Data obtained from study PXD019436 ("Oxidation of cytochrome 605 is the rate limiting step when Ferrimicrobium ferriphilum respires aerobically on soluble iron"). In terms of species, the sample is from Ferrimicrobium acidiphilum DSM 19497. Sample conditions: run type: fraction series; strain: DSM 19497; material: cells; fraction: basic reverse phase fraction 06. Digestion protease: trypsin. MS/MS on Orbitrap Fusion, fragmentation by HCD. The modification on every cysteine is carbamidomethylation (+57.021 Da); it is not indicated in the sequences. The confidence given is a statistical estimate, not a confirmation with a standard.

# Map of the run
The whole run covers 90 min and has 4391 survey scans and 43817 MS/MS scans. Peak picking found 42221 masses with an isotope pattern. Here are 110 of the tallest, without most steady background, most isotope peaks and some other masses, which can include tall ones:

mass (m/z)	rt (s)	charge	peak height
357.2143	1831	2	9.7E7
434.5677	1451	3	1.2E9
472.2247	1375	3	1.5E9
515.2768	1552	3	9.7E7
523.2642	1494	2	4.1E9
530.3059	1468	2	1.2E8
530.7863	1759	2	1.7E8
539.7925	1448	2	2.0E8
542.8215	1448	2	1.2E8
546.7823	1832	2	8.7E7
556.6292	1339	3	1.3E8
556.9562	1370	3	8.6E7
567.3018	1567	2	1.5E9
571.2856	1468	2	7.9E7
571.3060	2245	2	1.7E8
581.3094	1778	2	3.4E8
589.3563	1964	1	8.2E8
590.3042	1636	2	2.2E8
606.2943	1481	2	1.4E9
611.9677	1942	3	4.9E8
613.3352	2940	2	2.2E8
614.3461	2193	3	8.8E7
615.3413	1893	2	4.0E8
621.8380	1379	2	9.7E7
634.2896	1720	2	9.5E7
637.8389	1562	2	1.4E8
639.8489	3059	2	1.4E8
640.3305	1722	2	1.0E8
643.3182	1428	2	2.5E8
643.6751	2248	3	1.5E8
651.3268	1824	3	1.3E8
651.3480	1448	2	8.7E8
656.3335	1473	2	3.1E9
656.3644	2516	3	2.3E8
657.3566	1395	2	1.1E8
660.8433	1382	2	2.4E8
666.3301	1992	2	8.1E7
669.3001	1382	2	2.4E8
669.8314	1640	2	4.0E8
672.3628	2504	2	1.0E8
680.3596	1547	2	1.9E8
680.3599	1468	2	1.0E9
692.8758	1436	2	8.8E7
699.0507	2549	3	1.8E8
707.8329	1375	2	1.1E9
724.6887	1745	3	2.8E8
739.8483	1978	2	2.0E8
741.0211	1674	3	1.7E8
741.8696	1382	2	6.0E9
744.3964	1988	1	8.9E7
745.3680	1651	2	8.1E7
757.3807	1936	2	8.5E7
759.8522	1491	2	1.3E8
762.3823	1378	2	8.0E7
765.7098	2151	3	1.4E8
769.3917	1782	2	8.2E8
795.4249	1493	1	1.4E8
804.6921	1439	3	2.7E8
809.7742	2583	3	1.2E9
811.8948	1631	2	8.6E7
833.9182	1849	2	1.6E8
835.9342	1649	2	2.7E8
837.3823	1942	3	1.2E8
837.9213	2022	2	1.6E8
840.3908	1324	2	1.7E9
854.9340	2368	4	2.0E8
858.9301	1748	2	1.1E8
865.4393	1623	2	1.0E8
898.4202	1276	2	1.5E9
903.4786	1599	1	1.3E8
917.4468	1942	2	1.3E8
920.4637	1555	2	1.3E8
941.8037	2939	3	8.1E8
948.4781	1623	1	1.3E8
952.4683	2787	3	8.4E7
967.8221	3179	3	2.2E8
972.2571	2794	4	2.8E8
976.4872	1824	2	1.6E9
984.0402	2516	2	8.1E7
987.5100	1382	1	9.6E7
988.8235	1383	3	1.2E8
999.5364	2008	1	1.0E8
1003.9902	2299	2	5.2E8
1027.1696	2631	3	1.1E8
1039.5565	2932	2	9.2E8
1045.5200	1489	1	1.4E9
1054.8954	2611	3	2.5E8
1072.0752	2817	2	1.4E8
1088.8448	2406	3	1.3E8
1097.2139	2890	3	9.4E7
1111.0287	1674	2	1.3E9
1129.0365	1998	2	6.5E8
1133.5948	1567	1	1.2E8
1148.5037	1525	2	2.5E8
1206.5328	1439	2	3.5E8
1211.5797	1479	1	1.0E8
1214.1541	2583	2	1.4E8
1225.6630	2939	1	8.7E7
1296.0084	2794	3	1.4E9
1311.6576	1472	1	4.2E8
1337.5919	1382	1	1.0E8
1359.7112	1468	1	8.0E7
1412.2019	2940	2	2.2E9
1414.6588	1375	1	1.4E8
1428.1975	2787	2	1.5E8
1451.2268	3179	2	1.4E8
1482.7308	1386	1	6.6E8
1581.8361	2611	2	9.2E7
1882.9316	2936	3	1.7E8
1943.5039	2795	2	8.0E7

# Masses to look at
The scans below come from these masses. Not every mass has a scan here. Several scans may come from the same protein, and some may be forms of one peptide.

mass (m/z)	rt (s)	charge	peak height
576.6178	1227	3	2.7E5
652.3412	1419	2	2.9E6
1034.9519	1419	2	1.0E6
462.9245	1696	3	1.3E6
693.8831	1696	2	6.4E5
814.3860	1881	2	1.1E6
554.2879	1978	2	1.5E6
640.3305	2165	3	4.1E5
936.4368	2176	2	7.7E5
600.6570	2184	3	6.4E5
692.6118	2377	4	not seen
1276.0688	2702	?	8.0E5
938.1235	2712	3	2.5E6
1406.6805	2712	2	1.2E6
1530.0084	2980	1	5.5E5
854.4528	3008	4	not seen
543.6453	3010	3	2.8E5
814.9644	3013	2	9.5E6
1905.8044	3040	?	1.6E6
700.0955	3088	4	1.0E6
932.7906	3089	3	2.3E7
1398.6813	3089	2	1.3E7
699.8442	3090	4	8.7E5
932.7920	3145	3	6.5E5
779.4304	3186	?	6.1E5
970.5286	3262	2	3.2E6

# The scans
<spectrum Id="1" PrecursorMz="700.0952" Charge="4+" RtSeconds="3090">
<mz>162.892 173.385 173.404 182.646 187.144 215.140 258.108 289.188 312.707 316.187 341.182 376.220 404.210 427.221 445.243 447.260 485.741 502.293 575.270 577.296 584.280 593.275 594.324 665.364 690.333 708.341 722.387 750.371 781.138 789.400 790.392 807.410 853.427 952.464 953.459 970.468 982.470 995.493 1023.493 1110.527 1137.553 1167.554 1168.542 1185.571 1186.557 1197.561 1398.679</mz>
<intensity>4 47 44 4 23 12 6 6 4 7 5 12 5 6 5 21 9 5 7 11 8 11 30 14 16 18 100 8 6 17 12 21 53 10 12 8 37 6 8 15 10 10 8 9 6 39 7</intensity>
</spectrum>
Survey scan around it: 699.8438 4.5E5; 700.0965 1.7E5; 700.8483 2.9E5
What each peak is:
722.387,y8
853.427,y9
1197.561,y12
982.470,y10
594.324,y6
187.144,a2
807.410,b7
447.260,y5
708.341,b6
789.400,b7-H2O
690.333,b6-H2O
1110.527,y11
665.364,y7
215.140,b2
790.392,b7-NH3
953.459,b8-NH3
376.220,y4
577.296,b5
952.464,b8-H2O
1167.554,y23^2+
1185.571,b11
1168.542,b11-NH3
1023.493,b9-H2O
970.468,b8
1398.679,precursor^2+
316.187,b3
995.493,y20^2+
258.108,internal QE
289.188,y3
427.221,y9^2+
445.243,b4-H2O
Likeliest peptide: TLTFNMVYASGLTSLSQEMGAFASAAK at M+1
Probability correct: 0.99
Lower-ranked matches: -
Source protein: Bacterial extracellular solute-binding protein (FEAC_09250, A0A0D8FVB3)

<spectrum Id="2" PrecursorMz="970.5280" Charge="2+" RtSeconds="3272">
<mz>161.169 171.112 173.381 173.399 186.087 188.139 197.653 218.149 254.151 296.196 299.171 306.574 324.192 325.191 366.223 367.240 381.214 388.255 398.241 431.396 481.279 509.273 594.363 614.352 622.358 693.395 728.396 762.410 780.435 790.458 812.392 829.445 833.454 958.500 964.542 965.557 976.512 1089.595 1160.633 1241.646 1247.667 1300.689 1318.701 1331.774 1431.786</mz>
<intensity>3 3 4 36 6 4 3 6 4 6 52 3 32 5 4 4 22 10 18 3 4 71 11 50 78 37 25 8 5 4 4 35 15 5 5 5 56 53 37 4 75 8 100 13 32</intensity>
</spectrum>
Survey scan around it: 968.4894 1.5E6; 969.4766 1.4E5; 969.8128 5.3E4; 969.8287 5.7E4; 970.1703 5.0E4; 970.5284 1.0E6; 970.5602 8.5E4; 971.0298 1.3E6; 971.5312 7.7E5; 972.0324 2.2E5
What each peak is:
1318.701,y13
622.358,b6
1247.667,y12
509.273,b5
976.512,y9
1089.595,y10
299.171,internal LGQ
614.352,y6
1160.633,y11
693.395,b7
829.445,y8
1431.786,y14
324.192,b3
728.396,y7
381.214,b4
398.241,internal VLGQ
833.454,b9-H2O
594.363,a6
388.255,y4
762.410,b8-H2O
1300.689,y13-H2O
186.087,internal GQ
218.149,y2
296.196,a3
964.542,b10
958.500,y9-H2O
481.279,a5
171.112,internal LG
Likeliest peptide: [Gln->pyro-Glu]-QVLGQIASALFTNPEGLAK
Probability correct: 0.99
Lower-ranked matches: -
Source protein: Flagellar hook protein FlgE (flgE, A0A0D8FTH9)

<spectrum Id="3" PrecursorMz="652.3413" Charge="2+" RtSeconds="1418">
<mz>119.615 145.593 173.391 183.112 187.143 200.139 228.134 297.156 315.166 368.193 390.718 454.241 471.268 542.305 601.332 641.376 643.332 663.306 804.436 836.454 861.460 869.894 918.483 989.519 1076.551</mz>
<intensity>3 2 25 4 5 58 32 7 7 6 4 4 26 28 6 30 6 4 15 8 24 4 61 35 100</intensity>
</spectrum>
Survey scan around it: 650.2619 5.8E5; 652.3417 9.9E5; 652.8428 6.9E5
What each peak is:
1076.551,y11
918.483,y9
200.139,a2
989.519,y10
228.134,b2
641.376,y6
542.305,y5
471.268,y4
861.460,y8
804.436,y7
297.156,b3-H2O
315.166,b3
368.193,b4-H2O
643.332,precursor-H2O^2+
454.241,y4-NH3
663.306,b7
Likeliest peptide: NISAGGYVAPQAR
Probability correct: 0.99
Lower-ranked matches: -
Source protein: DUF885 domain-containing protein (FEAC_28530, A0A0D8FQJ5)

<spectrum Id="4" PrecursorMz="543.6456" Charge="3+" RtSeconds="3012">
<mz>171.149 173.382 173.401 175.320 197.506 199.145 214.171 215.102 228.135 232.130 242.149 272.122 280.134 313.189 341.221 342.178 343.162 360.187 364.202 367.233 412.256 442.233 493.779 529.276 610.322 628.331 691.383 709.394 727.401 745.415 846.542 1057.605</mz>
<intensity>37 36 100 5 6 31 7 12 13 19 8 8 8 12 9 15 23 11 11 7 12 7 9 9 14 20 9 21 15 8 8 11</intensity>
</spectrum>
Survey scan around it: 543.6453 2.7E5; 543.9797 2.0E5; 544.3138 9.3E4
What each peak is:
171.149,a2
199.145,b2
343.162,y3-NH3
628.331,b7-H2O
232.130,y2
727.401,b8-H2O
342.178,y3-H2O
313.189,internal LQA
412.256,internal VLQA
215.102,y2-NH3
360.187,y3
1057.605,b11
341.221,internal VLQ
745.415,b8
442.233,y4-NH3
Likeliest peptide: VVSTTASVLQALVQNV
Probability correct: 0.90
Lower-ranked matches: -
Source protein: Flagellar hook protein FlgE (flgE, A0A0D8FTH9)

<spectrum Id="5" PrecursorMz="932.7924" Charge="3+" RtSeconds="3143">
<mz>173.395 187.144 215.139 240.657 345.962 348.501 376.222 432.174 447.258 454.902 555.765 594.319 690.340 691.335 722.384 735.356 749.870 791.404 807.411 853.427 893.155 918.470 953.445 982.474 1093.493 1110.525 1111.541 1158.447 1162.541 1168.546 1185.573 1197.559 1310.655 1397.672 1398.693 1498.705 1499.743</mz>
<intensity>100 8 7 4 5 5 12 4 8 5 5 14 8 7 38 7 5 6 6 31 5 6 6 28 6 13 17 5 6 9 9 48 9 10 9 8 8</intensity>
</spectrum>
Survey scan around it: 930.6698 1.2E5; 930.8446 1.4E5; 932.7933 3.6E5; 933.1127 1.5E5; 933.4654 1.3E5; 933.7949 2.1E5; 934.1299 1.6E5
What each peak is:
1197.559,y12
722.384,y8
853.427,y9
982.474,y10
594.319,y6
1110.525,y11
376.222,y4
1397.672,y14
1398.693,precursor^2+
1168.546,b11-NH3
1185.573,b11
1310.655,y13
447.258,y5
690.340,b6-H2O
1498.705,y15
187.144,a2
215.139,b2
953.445,b8-NH3
807.411,b7
1093.493,y11-NH3
749.870,y15^2+
555.765,y11^2+
Likeliest peptide: TLTFNMVYASGLTSLSQEMGAFASAAK
Probability correct: 0.99
Lower-ranked matches: -
Source protein: Bacterial extracellular solute-binding protein (FEAC_09250, A0A0D8FVB3)

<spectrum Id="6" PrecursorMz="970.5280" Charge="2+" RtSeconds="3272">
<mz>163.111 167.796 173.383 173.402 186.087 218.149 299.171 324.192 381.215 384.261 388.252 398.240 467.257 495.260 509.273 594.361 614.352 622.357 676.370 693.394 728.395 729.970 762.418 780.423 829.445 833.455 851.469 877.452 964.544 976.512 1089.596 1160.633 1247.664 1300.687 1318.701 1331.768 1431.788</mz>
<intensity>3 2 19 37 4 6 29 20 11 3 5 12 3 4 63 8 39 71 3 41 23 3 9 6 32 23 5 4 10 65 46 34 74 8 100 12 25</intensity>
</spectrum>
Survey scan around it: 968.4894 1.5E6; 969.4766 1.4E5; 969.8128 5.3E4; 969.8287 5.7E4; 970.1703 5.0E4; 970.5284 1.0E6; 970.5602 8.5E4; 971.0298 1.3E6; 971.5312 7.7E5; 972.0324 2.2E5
The same precursor as scan 2 and at about the same time. Shared peaks include that scan's y7, y8, y9, y10, y11, y12, y13 and y14.
What each peak is:
1318.701,y13
1247.664,y12
622.357,b6
976.512,y9
509.273,b5
1089.596,y10
693.394,b7
614.352,y6
1160.633,y11
829.445,y8
299.171,internal LGQ
1431.788,y14
833.455,b9-H2O
728.395,y7
324.192,b3
398.240,internal VLGQ
381.215,b4
964.544,b10
762.418,b8-H2O
1300.687,y13-H2O
594.361,a6
218.149,y2
780.423,b8
851.469,b9
388.252,y4
186.087,internal GQ
676.370,b7-NH3
Likeliest peptide: [Gln->pyro-Glu]-QVLGQIASALFTNPEGLAK
Probability correct: 0.99
Lower-ranked matches: -
Source protein: Flagellar hook protein FlgE (flgE, A0A0D8FTH9)

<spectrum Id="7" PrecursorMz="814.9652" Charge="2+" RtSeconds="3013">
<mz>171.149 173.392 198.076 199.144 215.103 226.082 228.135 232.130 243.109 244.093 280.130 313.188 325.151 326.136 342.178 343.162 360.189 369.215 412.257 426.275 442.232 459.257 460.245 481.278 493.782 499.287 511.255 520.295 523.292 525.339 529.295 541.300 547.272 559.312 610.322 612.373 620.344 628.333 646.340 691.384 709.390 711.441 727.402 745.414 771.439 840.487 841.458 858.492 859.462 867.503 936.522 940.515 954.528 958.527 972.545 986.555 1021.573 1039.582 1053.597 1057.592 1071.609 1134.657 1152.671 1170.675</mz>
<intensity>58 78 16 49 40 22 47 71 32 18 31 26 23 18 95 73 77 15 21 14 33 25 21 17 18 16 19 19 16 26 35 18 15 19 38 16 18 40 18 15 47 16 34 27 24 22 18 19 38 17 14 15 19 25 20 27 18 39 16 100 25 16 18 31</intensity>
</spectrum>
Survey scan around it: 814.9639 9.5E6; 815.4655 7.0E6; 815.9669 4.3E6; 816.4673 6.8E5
The same neutral mass as scan 4, at another charge and at about the same time. The peaks in common include scan 4's b2, b8, b11, y2 and y3.
What each peak is:
1057.592,b11
342.178,y3-H2O
360.189,y3
343.162,y3-NH3
232.130,y2
171.149,a2
199.144,b2
228.135,internal VQ
628.333,b7-H2O
215.103,y2-NH3
1039.582,b11-H2O
727.402,b8-H2O
442.232,y4-NH3
243.109,internal QN
1170.675,b12
745.414,b8
986.555,b10
313.188,internal LQA
459.257,y4
771.439,y7
840.487,b9-H2O
412.257,internal VLQA
559.312,b6
858.492,b9
541.300,b6-H2O
1152.671,b12-H2O
646.340,b7
867.503,y8-NH3
1053.597,y10-NH3
369.215,b4-H2O
426.275,internal LQAL
Likeliest peptide: VVSTTASVLQALVQNV
Probability correct: 0.99
Lower-ranked matches: -
Source protein: Flagellar hook protein FlgE (flgE, A0A0D8FTH9)

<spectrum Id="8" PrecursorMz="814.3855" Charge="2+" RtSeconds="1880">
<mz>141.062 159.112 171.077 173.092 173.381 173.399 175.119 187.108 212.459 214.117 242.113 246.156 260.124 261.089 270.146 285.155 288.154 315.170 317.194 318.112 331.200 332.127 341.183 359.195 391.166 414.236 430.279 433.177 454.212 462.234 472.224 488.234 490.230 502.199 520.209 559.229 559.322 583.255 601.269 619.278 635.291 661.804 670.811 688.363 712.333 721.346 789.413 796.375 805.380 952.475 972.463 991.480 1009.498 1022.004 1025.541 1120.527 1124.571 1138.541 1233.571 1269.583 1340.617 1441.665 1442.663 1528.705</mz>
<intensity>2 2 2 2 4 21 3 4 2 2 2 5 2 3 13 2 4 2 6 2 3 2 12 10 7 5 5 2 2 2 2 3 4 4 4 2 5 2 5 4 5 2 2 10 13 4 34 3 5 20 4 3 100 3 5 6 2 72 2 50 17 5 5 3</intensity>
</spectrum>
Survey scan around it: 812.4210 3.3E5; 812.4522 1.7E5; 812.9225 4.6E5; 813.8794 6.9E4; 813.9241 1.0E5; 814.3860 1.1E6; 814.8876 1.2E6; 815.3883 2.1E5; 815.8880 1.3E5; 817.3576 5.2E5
What each peak is:
1009.498,y9
1138.541,y10
1269.583,y11
789.413,y7
952.475,y8
1340.617,y12
270.146,b3-H2O
712.333,y13-H2O^2+
341.183,b4-H2O
688.363,y6
359.195,b4
391.166,internal STAM
317.194,y3
1120.527,y10-H2O
1442.663,y13 isotope
246.156,y2
1441.665,y13
601.269,b6-H2O
635.291,y11^2+
430.279,y4
559.322,y5
805.380,precursor-H2O^2+
187.108,b2
490.230,b5
619.278,b6
288.154,b3
1528.705,y14
261.089,internal MQ[Deamidated]
991.480,y9-H2O
175.119,y1
331.200,a4
260.124,internal STA
472.224,b5-H2O
173.092,internal TA
433.177,internal TAMQ[Deamidated]
670.811,y12^2+
242.113,internal STA-H2O
332.127,internal AMQ[Deamidated]
159.112,a2
661.804,y12-H2O^2+
318.112,internal MQ[Deamidated]G
Likeliest peptide: VSTAMQ[Deamidated]GYTEELAAR
Probability correct: 0.99
Lower-ranked matches: -
Source protein: DNA recombination protein RmuC (rmuC, A0A0D8FXR2)

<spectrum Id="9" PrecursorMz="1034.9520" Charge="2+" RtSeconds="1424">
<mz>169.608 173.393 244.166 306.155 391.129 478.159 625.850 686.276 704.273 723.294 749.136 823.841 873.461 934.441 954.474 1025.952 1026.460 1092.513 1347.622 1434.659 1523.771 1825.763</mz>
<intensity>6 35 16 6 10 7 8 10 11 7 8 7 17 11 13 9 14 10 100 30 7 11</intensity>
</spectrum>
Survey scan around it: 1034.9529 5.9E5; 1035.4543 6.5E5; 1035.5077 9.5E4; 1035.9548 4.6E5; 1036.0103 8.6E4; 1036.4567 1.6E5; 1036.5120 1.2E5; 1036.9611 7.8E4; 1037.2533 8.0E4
What each peak is:
1347.622,y14
1434.659,y15
244.166,y2
1026.460,precursor-NH3^2+
1825.763,b18
704.273,b6-H2O
934.441,y9
391.129,internal TCE
1092.513,y11
1025.952,precursor-H2O^2+
Likeliest peptide: IMTCESPGTSATECGSGVPK
Probability correct: 0.90
Lower-ranked matches: -
Source protein: Bacterial extracellular solute-binding protein (FEAC_09250, A0A0D8FVB3)

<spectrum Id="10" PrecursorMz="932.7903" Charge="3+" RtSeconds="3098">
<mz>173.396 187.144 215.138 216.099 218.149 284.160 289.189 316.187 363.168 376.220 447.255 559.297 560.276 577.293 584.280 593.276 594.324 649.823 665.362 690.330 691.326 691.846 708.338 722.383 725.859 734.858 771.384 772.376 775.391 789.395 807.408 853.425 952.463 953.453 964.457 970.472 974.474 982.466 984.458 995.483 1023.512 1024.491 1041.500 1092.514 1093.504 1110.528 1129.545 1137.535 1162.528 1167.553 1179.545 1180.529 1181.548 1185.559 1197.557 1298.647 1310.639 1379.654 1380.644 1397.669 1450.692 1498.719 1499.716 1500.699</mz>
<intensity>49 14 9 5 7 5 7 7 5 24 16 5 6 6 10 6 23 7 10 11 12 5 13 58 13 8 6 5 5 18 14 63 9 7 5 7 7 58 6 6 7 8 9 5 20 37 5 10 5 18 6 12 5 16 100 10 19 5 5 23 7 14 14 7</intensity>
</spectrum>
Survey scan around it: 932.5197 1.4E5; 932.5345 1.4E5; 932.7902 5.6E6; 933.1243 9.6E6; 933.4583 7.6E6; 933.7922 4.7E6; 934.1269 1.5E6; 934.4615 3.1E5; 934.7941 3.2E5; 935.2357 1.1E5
The same precursor as scan 5. The peaks in common include that scan's y8, y9, y10, y11, y12, y13, y14 and y15.
What each peak is:
1197.557,y12
853.425,y9
982.466,y10
722.383,y8
1110.528,y11
376.220,y4
1397.669,y14
594.324,y6
1093.504,y11-NH3
1310.639,y13
1167.553,y23^2+
789.395,b7-H2O
1185.559,b11
447.255,y5
187.144,a2
807.408,b7
1499.716,y15 isotope
1498.719,y15
708.338,b6
1180.529,y12-NH3
690.330,b6-H2O
665.362,y7
1298.647,b12
215.138,b2
1041.500,b9
952.463,b8-H2O
1024.491,b9-NH3
316.187,b3
953.453,b8-NH3
218.149,y2
970.472,b8
289.189,y3
1179.545,y12-H2O
577.293,b5
560.276,b5-NH3
995.483,y20^2+
964.457,y10-H2O
363.168,internal TFN
1092.514,y11-H2O
1380.644,y14-NH3
1379.654,y14-H2O
216.099,internal SQ
Likeliest peptide: TLTFNMVYASGLTSLSQEMGAFASAAK
Probability correct: 0.99
Lower-ranked matches: -
Source protein: Bacterial extracellular solute-binding protein (FEAC_09250, A0A0D8FVB3)

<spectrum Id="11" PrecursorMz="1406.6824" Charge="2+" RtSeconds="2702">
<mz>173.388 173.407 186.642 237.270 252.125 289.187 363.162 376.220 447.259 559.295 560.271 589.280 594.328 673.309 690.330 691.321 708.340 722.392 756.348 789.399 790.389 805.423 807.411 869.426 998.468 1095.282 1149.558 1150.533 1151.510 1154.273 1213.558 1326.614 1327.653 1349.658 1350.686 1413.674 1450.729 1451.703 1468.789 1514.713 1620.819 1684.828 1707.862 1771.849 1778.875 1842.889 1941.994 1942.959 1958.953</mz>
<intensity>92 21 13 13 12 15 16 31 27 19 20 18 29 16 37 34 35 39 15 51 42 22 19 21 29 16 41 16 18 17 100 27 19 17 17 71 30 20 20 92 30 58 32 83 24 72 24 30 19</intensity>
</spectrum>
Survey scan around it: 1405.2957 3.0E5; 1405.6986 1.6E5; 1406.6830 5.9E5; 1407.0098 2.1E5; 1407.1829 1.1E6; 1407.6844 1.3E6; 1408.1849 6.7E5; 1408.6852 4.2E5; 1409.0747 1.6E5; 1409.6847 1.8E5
Relative to scan 5, the neutral mass is about 15.99 Da heavier. Recurring here: that scan's b7, y4, y5, y6 and y8. Moved by the same mass: that scan's y9 to 869.426, y10 to 998.468, y12 to 1213.558, y14 to 1413.674, y15 to 1514.713.
What each peak is:
1213.558,y12
1514.713,y15
1771.849,y18
1842.889,y19
1413.674,y14
1684.828,y17
789.399,b7-H2O
790.389,b7-NH3
1149.558,y12-CH4SO
722.392,y8
690.330,b6-H2O
708.340,b6
691.321,b6-NH3
1707.862,y18-CH4SO
376.220,y4
1450.729,y15-CH4SO
594.328,y6
998.468,y10
447.259,y5
805.423,y9-CH4SO
869.426,y9
560.271,b5-NH3
559.295,b5-H2O
807.411,b7
289.187,y3
Likeliest peptide: TLTFNMVYASGLTSLSQEM[Oxidation]GAFASAAK
Probability correct: 0.99
Lower-ranked matches: -
Source protein: Bacterial extracellular solute-binding protein (FEAC_09250, A0A0D8FVB3)

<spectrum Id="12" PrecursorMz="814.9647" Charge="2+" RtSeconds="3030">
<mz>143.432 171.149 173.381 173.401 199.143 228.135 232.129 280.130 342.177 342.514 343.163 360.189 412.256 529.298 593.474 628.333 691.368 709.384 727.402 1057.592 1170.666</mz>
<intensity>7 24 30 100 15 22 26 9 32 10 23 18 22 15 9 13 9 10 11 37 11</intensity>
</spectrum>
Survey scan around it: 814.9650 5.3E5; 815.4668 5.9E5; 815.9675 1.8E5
The same neutral mass as scan 4, at another charge and at about the same time. The peaks in common include scan 4's b2, b11, y2 and y3.
What each peak is:
1057.592,b11
342.177,y3-H2O
232.129,y2
171.149,a2
343.163,y3-NH3
412.256,internal VLQA
360.189,y3
199.143,b2
628.333,b7-H2O
1170.666,b12
727.402,b8-H2O
Likeliest peptide: VVSTTASVLQALVQNV
Probability correct: 0.90
Lower-ranked matches: -
Source protein: Flagellar hook protein FlgE (flgE, A0A0D8FTH9)

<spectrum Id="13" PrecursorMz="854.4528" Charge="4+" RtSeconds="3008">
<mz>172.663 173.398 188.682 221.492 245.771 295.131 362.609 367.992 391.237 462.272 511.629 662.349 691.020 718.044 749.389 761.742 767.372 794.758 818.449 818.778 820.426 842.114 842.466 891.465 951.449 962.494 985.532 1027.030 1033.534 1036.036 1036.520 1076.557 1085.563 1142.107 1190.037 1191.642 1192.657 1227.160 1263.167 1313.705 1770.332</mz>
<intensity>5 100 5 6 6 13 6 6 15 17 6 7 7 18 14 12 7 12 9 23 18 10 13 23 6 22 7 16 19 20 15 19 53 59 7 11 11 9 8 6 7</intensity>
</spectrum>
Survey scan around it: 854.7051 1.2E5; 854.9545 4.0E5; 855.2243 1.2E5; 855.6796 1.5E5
What each peak is:
1142.107,b22^2+
1085.563,b21^2+
818.778,b24^3+ isotope
891.465,y9
962.494,y10
1036.036,b20^2+
1076.557,b21-H2O^2+
1033.534,y11
820.426,y8
462.272,y4
1027.030,b20-H2O^2+
391.237,y3
749.389,y7
761.742,b22^3+
794.758,b23^3+
1191.642,b23^2+
842.114,b25^3+
1227.160,b24^2+
818.449,b24^3+
691.020,b20^3+
662.349,y6
Likeliest peptide: GTSIAAVVDTLRDHGALEYTVIVAAAASEAAPFK
Probability correct: 0.90
Lower-ranked matches: -
Source protein: ATP synthase subunit alpha (atpA, A0A0D8FX63)

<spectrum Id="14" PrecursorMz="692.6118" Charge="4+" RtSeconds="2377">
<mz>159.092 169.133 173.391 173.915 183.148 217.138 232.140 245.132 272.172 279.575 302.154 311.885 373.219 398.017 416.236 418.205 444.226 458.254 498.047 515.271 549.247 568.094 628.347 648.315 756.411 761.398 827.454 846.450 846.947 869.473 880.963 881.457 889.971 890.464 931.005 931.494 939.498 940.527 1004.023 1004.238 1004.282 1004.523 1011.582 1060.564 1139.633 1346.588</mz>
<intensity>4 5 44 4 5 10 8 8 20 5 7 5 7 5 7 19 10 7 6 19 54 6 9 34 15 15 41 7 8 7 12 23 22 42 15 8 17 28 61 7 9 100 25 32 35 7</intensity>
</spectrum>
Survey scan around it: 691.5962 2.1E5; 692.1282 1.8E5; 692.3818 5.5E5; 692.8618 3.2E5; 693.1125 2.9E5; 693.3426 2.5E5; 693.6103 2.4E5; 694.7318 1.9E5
What each peak is:
1004.523,b19^2+ isotope
1004.023,b19^2+
549.247,y5
648.315,y6
1060.564,b20^2+
881.457,b17-NH3^2+
889.971,b17^2+
418.205,y4
939.498,b18^2+
761.398,y7
880.963,b17-H2O^2+
232.140,y2
846.947,b16^2+ isotope
846.450,b16^2+
Likeliest peptide: TTLLHAICGLVRPDSGSVELVMADGR
Probability correct: 0.90
Lower-ranked matches: -
Source protein: Sulfate/thiosulfate import ATP-binding protein CysA (cysA1, A0A0D8FWU0)
Another precursor seems to contribute: IMGAAIAQLGWPR/2 at m/z 692.38, with b2 245.132, y2 272.172, b3 302.154, b5 444.226, y3 458.254, y4 515.271, b7 628.347, b8 756.411, y7 827.454, y9 1011.582, y11 1139.633

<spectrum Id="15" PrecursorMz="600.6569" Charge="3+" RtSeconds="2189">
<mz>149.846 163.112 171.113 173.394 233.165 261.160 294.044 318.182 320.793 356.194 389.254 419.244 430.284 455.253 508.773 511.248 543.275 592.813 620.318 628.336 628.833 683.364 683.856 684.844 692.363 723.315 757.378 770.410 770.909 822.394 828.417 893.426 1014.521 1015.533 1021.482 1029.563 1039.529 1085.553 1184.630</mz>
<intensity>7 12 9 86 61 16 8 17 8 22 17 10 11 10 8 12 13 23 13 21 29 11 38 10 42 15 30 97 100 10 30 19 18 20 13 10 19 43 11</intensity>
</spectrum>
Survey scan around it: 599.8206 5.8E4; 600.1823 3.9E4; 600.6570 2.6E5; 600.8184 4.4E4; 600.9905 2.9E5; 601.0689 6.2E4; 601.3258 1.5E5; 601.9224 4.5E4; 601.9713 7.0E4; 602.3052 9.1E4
What each peak is:
770.909,y15^2+ isotope
770.410,y15^2+
233.165,a2
1085.553,y10
692.363,y13^2+
683.856,y13-NH3^2+
828.417,y7
757.378,y6
628.833,y12^2+ isotope
592.813,y11^2+
356.194,internal GVQA
628.336,y12^2+
1015.533,y9 isotope
1014.521,y9
318.182,b3
261.160,b2
620.318,y5
543.275,y10^2+
683.364,y13-H2O^2+
1184.630,y11
419.244,y3
171.113,internal LG
Likeliest peptide: FLGVQAVASVAHSNPFR
Probability correct: 0.99
Lower-ranked matches: -
Source protein: Coenzyme A biosynthesis bifunctional protein CoaBC (coaBC, A0A0D8FTT0)

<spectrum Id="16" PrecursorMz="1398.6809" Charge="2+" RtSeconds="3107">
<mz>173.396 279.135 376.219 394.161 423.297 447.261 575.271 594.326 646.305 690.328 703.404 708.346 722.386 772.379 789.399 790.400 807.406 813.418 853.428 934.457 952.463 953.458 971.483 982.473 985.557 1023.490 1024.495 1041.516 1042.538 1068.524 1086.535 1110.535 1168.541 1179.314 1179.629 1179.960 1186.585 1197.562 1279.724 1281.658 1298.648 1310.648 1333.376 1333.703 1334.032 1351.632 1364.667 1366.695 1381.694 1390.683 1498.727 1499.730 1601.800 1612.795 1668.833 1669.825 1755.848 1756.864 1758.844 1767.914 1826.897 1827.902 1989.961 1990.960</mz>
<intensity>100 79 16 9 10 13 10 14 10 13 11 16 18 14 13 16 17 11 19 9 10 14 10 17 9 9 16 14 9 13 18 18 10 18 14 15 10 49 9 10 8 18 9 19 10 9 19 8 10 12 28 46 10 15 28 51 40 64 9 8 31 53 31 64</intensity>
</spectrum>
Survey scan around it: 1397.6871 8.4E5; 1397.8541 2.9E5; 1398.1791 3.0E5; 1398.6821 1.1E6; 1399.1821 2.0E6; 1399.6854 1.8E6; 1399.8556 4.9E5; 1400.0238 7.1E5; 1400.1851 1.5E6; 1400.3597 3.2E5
The same neutral mass as scan 10, at another charge and at about the same time. Recurring here: scan 10's y6, y8, y9, y10, y11, y12, y13 and y15.
What each peak is:
1990.960,y20 isotope
1756.864,y18 isotope
1827.902,y19 isotope
1669.825,b16-NH3
1197.562,y12
1499.730,y15 isotope
1755.848,y18
1826.897,y19
1989.961,y20
1668.833,y17
1498.727,y15
853.428,y9
722.386,y8
1110.535,y11
1310.648,y13
982.473,y10
807.406,b7
1024.495,b9-NH3
376.219,y4
708.346,b6
953.458,b8-NH3
1041.516,b9
594.326,y6
690.328,b6-H2O
789.399,b7-H2O
447.261,y5
952.463,b8-H2O
1381.694,b13-H2O
1168.541,b11-NH3
1023.490,b9-H2O
1298.648,b12
Likeliest peptide: TLTFNMVYASGLTSLSQEMGAFASAAK
Probability correct: 0.99
Lower-ranked matches: -
Source protein: Bacterial extracellular solute-binding protein (FEAC_09250, A0A0D8FVB3)

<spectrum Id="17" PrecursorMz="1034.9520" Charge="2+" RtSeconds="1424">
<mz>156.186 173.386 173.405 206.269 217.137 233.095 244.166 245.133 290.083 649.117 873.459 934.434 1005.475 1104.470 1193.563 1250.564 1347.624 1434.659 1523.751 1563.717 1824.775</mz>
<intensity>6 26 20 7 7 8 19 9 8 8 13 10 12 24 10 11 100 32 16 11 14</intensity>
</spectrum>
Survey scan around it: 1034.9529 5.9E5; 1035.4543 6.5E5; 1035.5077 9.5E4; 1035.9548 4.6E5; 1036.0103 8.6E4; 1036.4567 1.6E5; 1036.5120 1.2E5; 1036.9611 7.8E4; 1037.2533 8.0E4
The same precursor as scan 9 and at about the same time. Recurring here: scan 9's y2, y9, y14 and y15.
What each peak is:
1347.624,y14
1434.659,y15
244.166,y2
1824.775,y18
1005.475,y10
1250.564,y13
1563.717,y16
934.434,y9
1193.563,y12
245.133,b2
233.095,internal MT
290.083,internal CE
217.137,a2
Likeliest peptide: IMTCESPGTSATECGSGVPK
Probability correct: 0.90
Lower-ranked matches: -
Source protein: Bacterial extracellular solute-binding protein (FEAC_09250, A0A0D8FVB3)

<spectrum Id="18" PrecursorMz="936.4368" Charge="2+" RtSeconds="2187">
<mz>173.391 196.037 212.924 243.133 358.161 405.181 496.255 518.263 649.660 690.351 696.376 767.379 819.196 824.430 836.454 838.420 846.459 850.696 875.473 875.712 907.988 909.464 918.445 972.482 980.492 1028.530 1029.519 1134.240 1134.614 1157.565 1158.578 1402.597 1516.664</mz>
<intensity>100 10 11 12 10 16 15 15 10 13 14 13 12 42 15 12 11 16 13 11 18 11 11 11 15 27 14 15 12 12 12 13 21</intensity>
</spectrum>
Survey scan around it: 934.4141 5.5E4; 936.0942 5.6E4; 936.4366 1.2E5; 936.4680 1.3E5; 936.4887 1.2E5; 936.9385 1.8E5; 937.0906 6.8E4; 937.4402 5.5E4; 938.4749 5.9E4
What each peak is:
824.430,y8
1028.530,y10
1516.664,y14
496.255,y4
696.376,y6
1158.578,y11 isotope
243.133,b2
1157.565,y11
358.161,internal IDE
Likeliest peptide: ELIDEDEGFGASISAYR
Probability correct: 0.90
Lower-ranked matches: -
Source protein: Aerobic cobaltochelatase subunit CobN (cobN, A0A0D8FQX3)

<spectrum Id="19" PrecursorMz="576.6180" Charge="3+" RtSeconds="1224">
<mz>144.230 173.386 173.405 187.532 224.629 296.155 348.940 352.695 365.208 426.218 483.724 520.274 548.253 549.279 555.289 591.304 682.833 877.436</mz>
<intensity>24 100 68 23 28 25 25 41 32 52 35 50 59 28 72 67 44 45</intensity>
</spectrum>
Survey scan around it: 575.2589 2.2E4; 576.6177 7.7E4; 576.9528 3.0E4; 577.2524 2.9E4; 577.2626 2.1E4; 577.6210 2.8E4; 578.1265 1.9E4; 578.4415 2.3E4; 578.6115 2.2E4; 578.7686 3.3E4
What each peak is:
555.289,precursor-CH4SO^3+
591.304,b5
548.253,b9^2+
426.218,b7^2+
520.274,y5
877.436,y8
352.695,b6^2+
483.724,b8^2+
365.208,b3
296.155,b5^2+
Likeliest peptide: ARHPELM[Oxidation]DEITTNGK
Probability correct: 0.99
Lower-ranked matches: -
Source protein: ATP synthase subunit alpha (atpA, A0A0D8FX63)

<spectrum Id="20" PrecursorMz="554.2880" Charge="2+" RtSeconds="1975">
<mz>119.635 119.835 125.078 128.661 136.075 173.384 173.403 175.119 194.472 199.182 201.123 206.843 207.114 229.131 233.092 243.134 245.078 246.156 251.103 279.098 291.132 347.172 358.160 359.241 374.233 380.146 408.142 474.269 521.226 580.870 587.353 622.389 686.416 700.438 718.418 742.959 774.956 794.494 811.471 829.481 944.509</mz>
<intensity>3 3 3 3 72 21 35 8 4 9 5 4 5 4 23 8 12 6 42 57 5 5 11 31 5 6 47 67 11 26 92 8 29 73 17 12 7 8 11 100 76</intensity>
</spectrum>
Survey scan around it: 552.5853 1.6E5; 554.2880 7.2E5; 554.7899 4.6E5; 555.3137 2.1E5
What each peak is:
829.481,y7
587.353,y5
944.509,y8
700.438,y6
136.075,immonium Y
474.269,y4
279.098,b2
408.142,b3
251.103,a2
359.241,y3
245.078,internal DE
811.471,y7-H2O
521.226,b4
358.160,internal DEL
175.119,y1
243.134,internal EL
380.146,a3
246.156,y2
229.131,y2-NH3
Likeliest peptide: YDELIDIAR
Probability correct: 0.99
Lower-ranked matches: -
Source protein: Glycolate oxidase iron-sulfur subunit (glpC4, A0A0D8FRY6)

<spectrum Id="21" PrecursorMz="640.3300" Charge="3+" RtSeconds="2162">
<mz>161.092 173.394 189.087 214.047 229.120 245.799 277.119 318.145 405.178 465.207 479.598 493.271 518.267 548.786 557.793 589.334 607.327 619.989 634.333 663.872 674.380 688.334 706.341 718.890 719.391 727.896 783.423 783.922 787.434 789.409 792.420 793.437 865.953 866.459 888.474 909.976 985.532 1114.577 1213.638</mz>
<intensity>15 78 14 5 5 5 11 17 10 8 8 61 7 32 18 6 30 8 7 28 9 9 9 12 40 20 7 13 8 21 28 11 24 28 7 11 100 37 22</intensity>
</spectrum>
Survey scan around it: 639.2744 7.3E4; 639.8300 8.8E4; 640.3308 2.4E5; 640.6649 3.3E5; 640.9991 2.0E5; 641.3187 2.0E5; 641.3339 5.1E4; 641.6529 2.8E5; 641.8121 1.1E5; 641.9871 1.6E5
What each peak is:
985.532,y8
493.271,y8^2+
719.391,y12-NH3^2+
1114.577,y9
548.786,y9-H2O^2+
607.327,y10^2+
866.459,y14^2+ isotope
663.872,y11^2+
792.420,y13^2+
865.953,y14^2+
1213.638,y10
789.409,y6
727.896,y12^2+
557.793,y9^2+
318.145,b3-H2O
161.092,a2
189.087,b2
783.922,y13-H2O^2+ isotope
718.890,y12-H2O^2+
277.119,internal FE
405.178,internal FEQ
674.380,y5
706.341,b6
688.334,b6-H2O
783.423,y13-H2O^2+
888.474,y7
634.333,precursor-H2O^3+
229.120,internal VQ[Deamidated]
Likeliest peptide: TSFEQLVQ[Deamidated]PVDEELKR
Probability correct: 0.99
Lower-ranked matches: -
Source protein: DNA recombination protein RmuC (rmuC, A0A0D8FXR2)

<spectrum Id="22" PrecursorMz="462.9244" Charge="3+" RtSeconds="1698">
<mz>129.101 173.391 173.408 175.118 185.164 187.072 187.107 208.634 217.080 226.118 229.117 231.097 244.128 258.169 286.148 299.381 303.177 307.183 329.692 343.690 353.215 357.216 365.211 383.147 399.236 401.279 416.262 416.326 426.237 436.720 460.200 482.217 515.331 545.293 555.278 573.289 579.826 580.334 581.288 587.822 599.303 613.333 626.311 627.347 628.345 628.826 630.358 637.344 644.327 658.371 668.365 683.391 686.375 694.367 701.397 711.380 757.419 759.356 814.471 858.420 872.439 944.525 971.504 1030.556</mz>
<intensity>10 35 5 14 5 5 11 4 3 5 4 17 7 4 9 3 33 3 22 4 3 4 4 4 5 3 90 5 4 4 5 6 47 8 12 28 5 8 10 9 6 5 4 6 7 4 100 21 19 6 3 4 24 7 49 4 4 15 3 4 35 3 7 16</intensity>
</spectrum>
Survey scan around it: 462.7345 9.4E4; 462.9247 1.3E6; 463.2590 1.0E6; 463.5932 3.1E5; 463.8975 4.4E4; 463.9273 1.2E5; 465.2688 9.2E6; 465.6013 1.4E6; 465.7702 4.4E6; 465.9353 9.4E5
What each peak is:
630.358,y5
416.262,y3
701.397,y6
515.331,y4
872.439,b8
303.177,y2
573.289,b5
686.375,b6
637.344,y11^2+
1030.556,y9
175.118,y1
555.278,b5-H2O
286.148,y2-NH3
545.293,a5
628.345,y11-H2O^2+
971.504,b9
244.128,internal DK
187.072,internal AD
399.236,y3-NH3
579.826,y10^2+
613.333,y5-NH3
229.117,b2
426.237,b4-H2O
757.419,b7
628.826,y11-NH3^2+
436.720,b8^2+
683.391,y6-H2O
357.216,b3
208.634,y3^2+
258.169,y4^2+
343.690,b6^2+
668.365,b6-H2O
814.471,y7
217.080,internal SE
Likeliest peptide: IDKSEIADVIQR
Probability correct: 0.99
Lower-ranked matches: -
Source protein: ATP synthase subunit alpha (atpA, A0A0D8FX63)

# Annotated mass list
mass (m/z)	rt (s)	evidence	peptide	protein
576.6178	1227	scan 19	ARHPELM[Oxidation]DEITTNGK	atpA
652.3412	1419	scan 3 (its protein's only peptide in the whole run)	NISAGGYVAPQAR	DUF885 domain-containing protein (A0A0D8FQJ5) (rests on one peptide)
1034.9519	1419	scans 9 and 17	IMTCESPGTSATECGSGVPK	Bacterial extracellular solute-binding protein (A0A0D8FVB3)
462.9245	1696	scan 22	IDKSEIADVIQR	atpA
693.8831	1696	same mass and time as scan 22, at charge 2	IDKSEIADVIQR	atpA
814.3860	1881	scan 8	VSTAMQ[Deamidated]GYTEELAAR	rmuC
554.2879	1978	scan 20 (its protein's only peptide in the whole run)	YDELIDIAR	glpC4 (rests on one peptide)
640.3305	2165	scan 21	TSFEQLVQ[Deamidated]PVDEELKR	rmuC
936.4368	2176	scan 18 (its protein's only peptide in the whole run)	ELIDEDEGFGASISAYR	cobN (rests on one peptide)
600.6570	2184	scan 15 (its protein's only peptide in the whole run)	FLGVQAVASVAHSNPFR	coaBC (rests on one peptide)
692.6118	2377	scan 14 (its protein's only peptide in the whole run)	TTLLHAICGLVRPDSGSVELVMADGR	cysA1 (rests on one peptide)
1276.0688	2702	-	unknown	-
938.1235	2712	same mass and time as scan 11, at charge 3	TLTFNMVYASGLTSLSQEM[Oxidation]GAFASAAK	Bacterial extracellular solute-binding protein (A0A0D8FVB3)
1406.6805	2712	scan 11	TLTFNMVYASGLTSLSQEM[Oxidation]GAFASAAK	Bacterial extracellular solute-binding protein (A0A0D8FVB3)
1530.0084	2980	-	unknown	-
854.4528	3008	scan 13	GTSIAAVVDTLRDHGALEYTVIVAAAASEAAPFK	atpA
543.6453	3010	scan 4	VVSTTASVLQALVQNV	flgE
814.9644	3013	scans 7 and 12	VVSTTASVLQALVQNV	flgE
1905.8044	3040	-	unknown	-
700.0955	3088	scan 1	TLTFNMVYASGLTSLSQEMGAFASAAK at M+1	Bacterial extracellular solute-binding protein (A0A0D8FVB3)
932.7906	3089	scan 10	TLTFNMVYASGLTSLSQEMGAFASAAK	Bacterial extracellular solute-binding protein (A0A0D8FVB3)
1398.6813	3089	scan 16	TLTFNMVYASGLTSLSQEMGAFASAAK	Bacterial extracellular solute-binding protein (A0A0D8FVB3)
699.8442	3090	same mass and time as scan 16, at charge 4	TLTFNMVYASGLTSLSQEMGAFASAAK	Bacterial extracellular solute-binding protein (A0A0D8FVB3)
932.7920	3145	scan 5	TLTFNMVYASGLTSLSQEMGAFASAAK	Bacterial extracellular solute-binding protein (A0A0D8FVB3)
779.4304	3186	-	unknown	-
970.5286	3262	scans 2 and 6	[Gln->pyro-Glu]-QVLGQIASALFTNPEGLAK	flgE

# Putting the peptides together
- Scans 1, 5, 9, 10, 11, 16 and 17: 2 peptides of Bacterial extracellular solute-binding protein (FEAC_09250, A0A0D8FVB3). These scans cover residues 425-444 and 447-473 of its 612 residues.
- Scans 2, 4, 6, 7 and 12: 2 peptides of Flagellar hook protein FlgE (flgE, A0A0D8FTH9). These scans cover residues 341-359 and 419-434 of its 434 residues.
- Scans 8 and 21: 2 peptides of DNA recombination protein RmuC (rmuC, A0A0D8FXR2). These scans cover residues 88-102 and 113-128 of its 428 residues.
- Scans 13, 19 and 22: 3 peptides of ATP synthase subunit alpha (atpA, A0A0D8FX63). These scans cover residues 7-18, 206-239 and 470-484 of its 508 residues.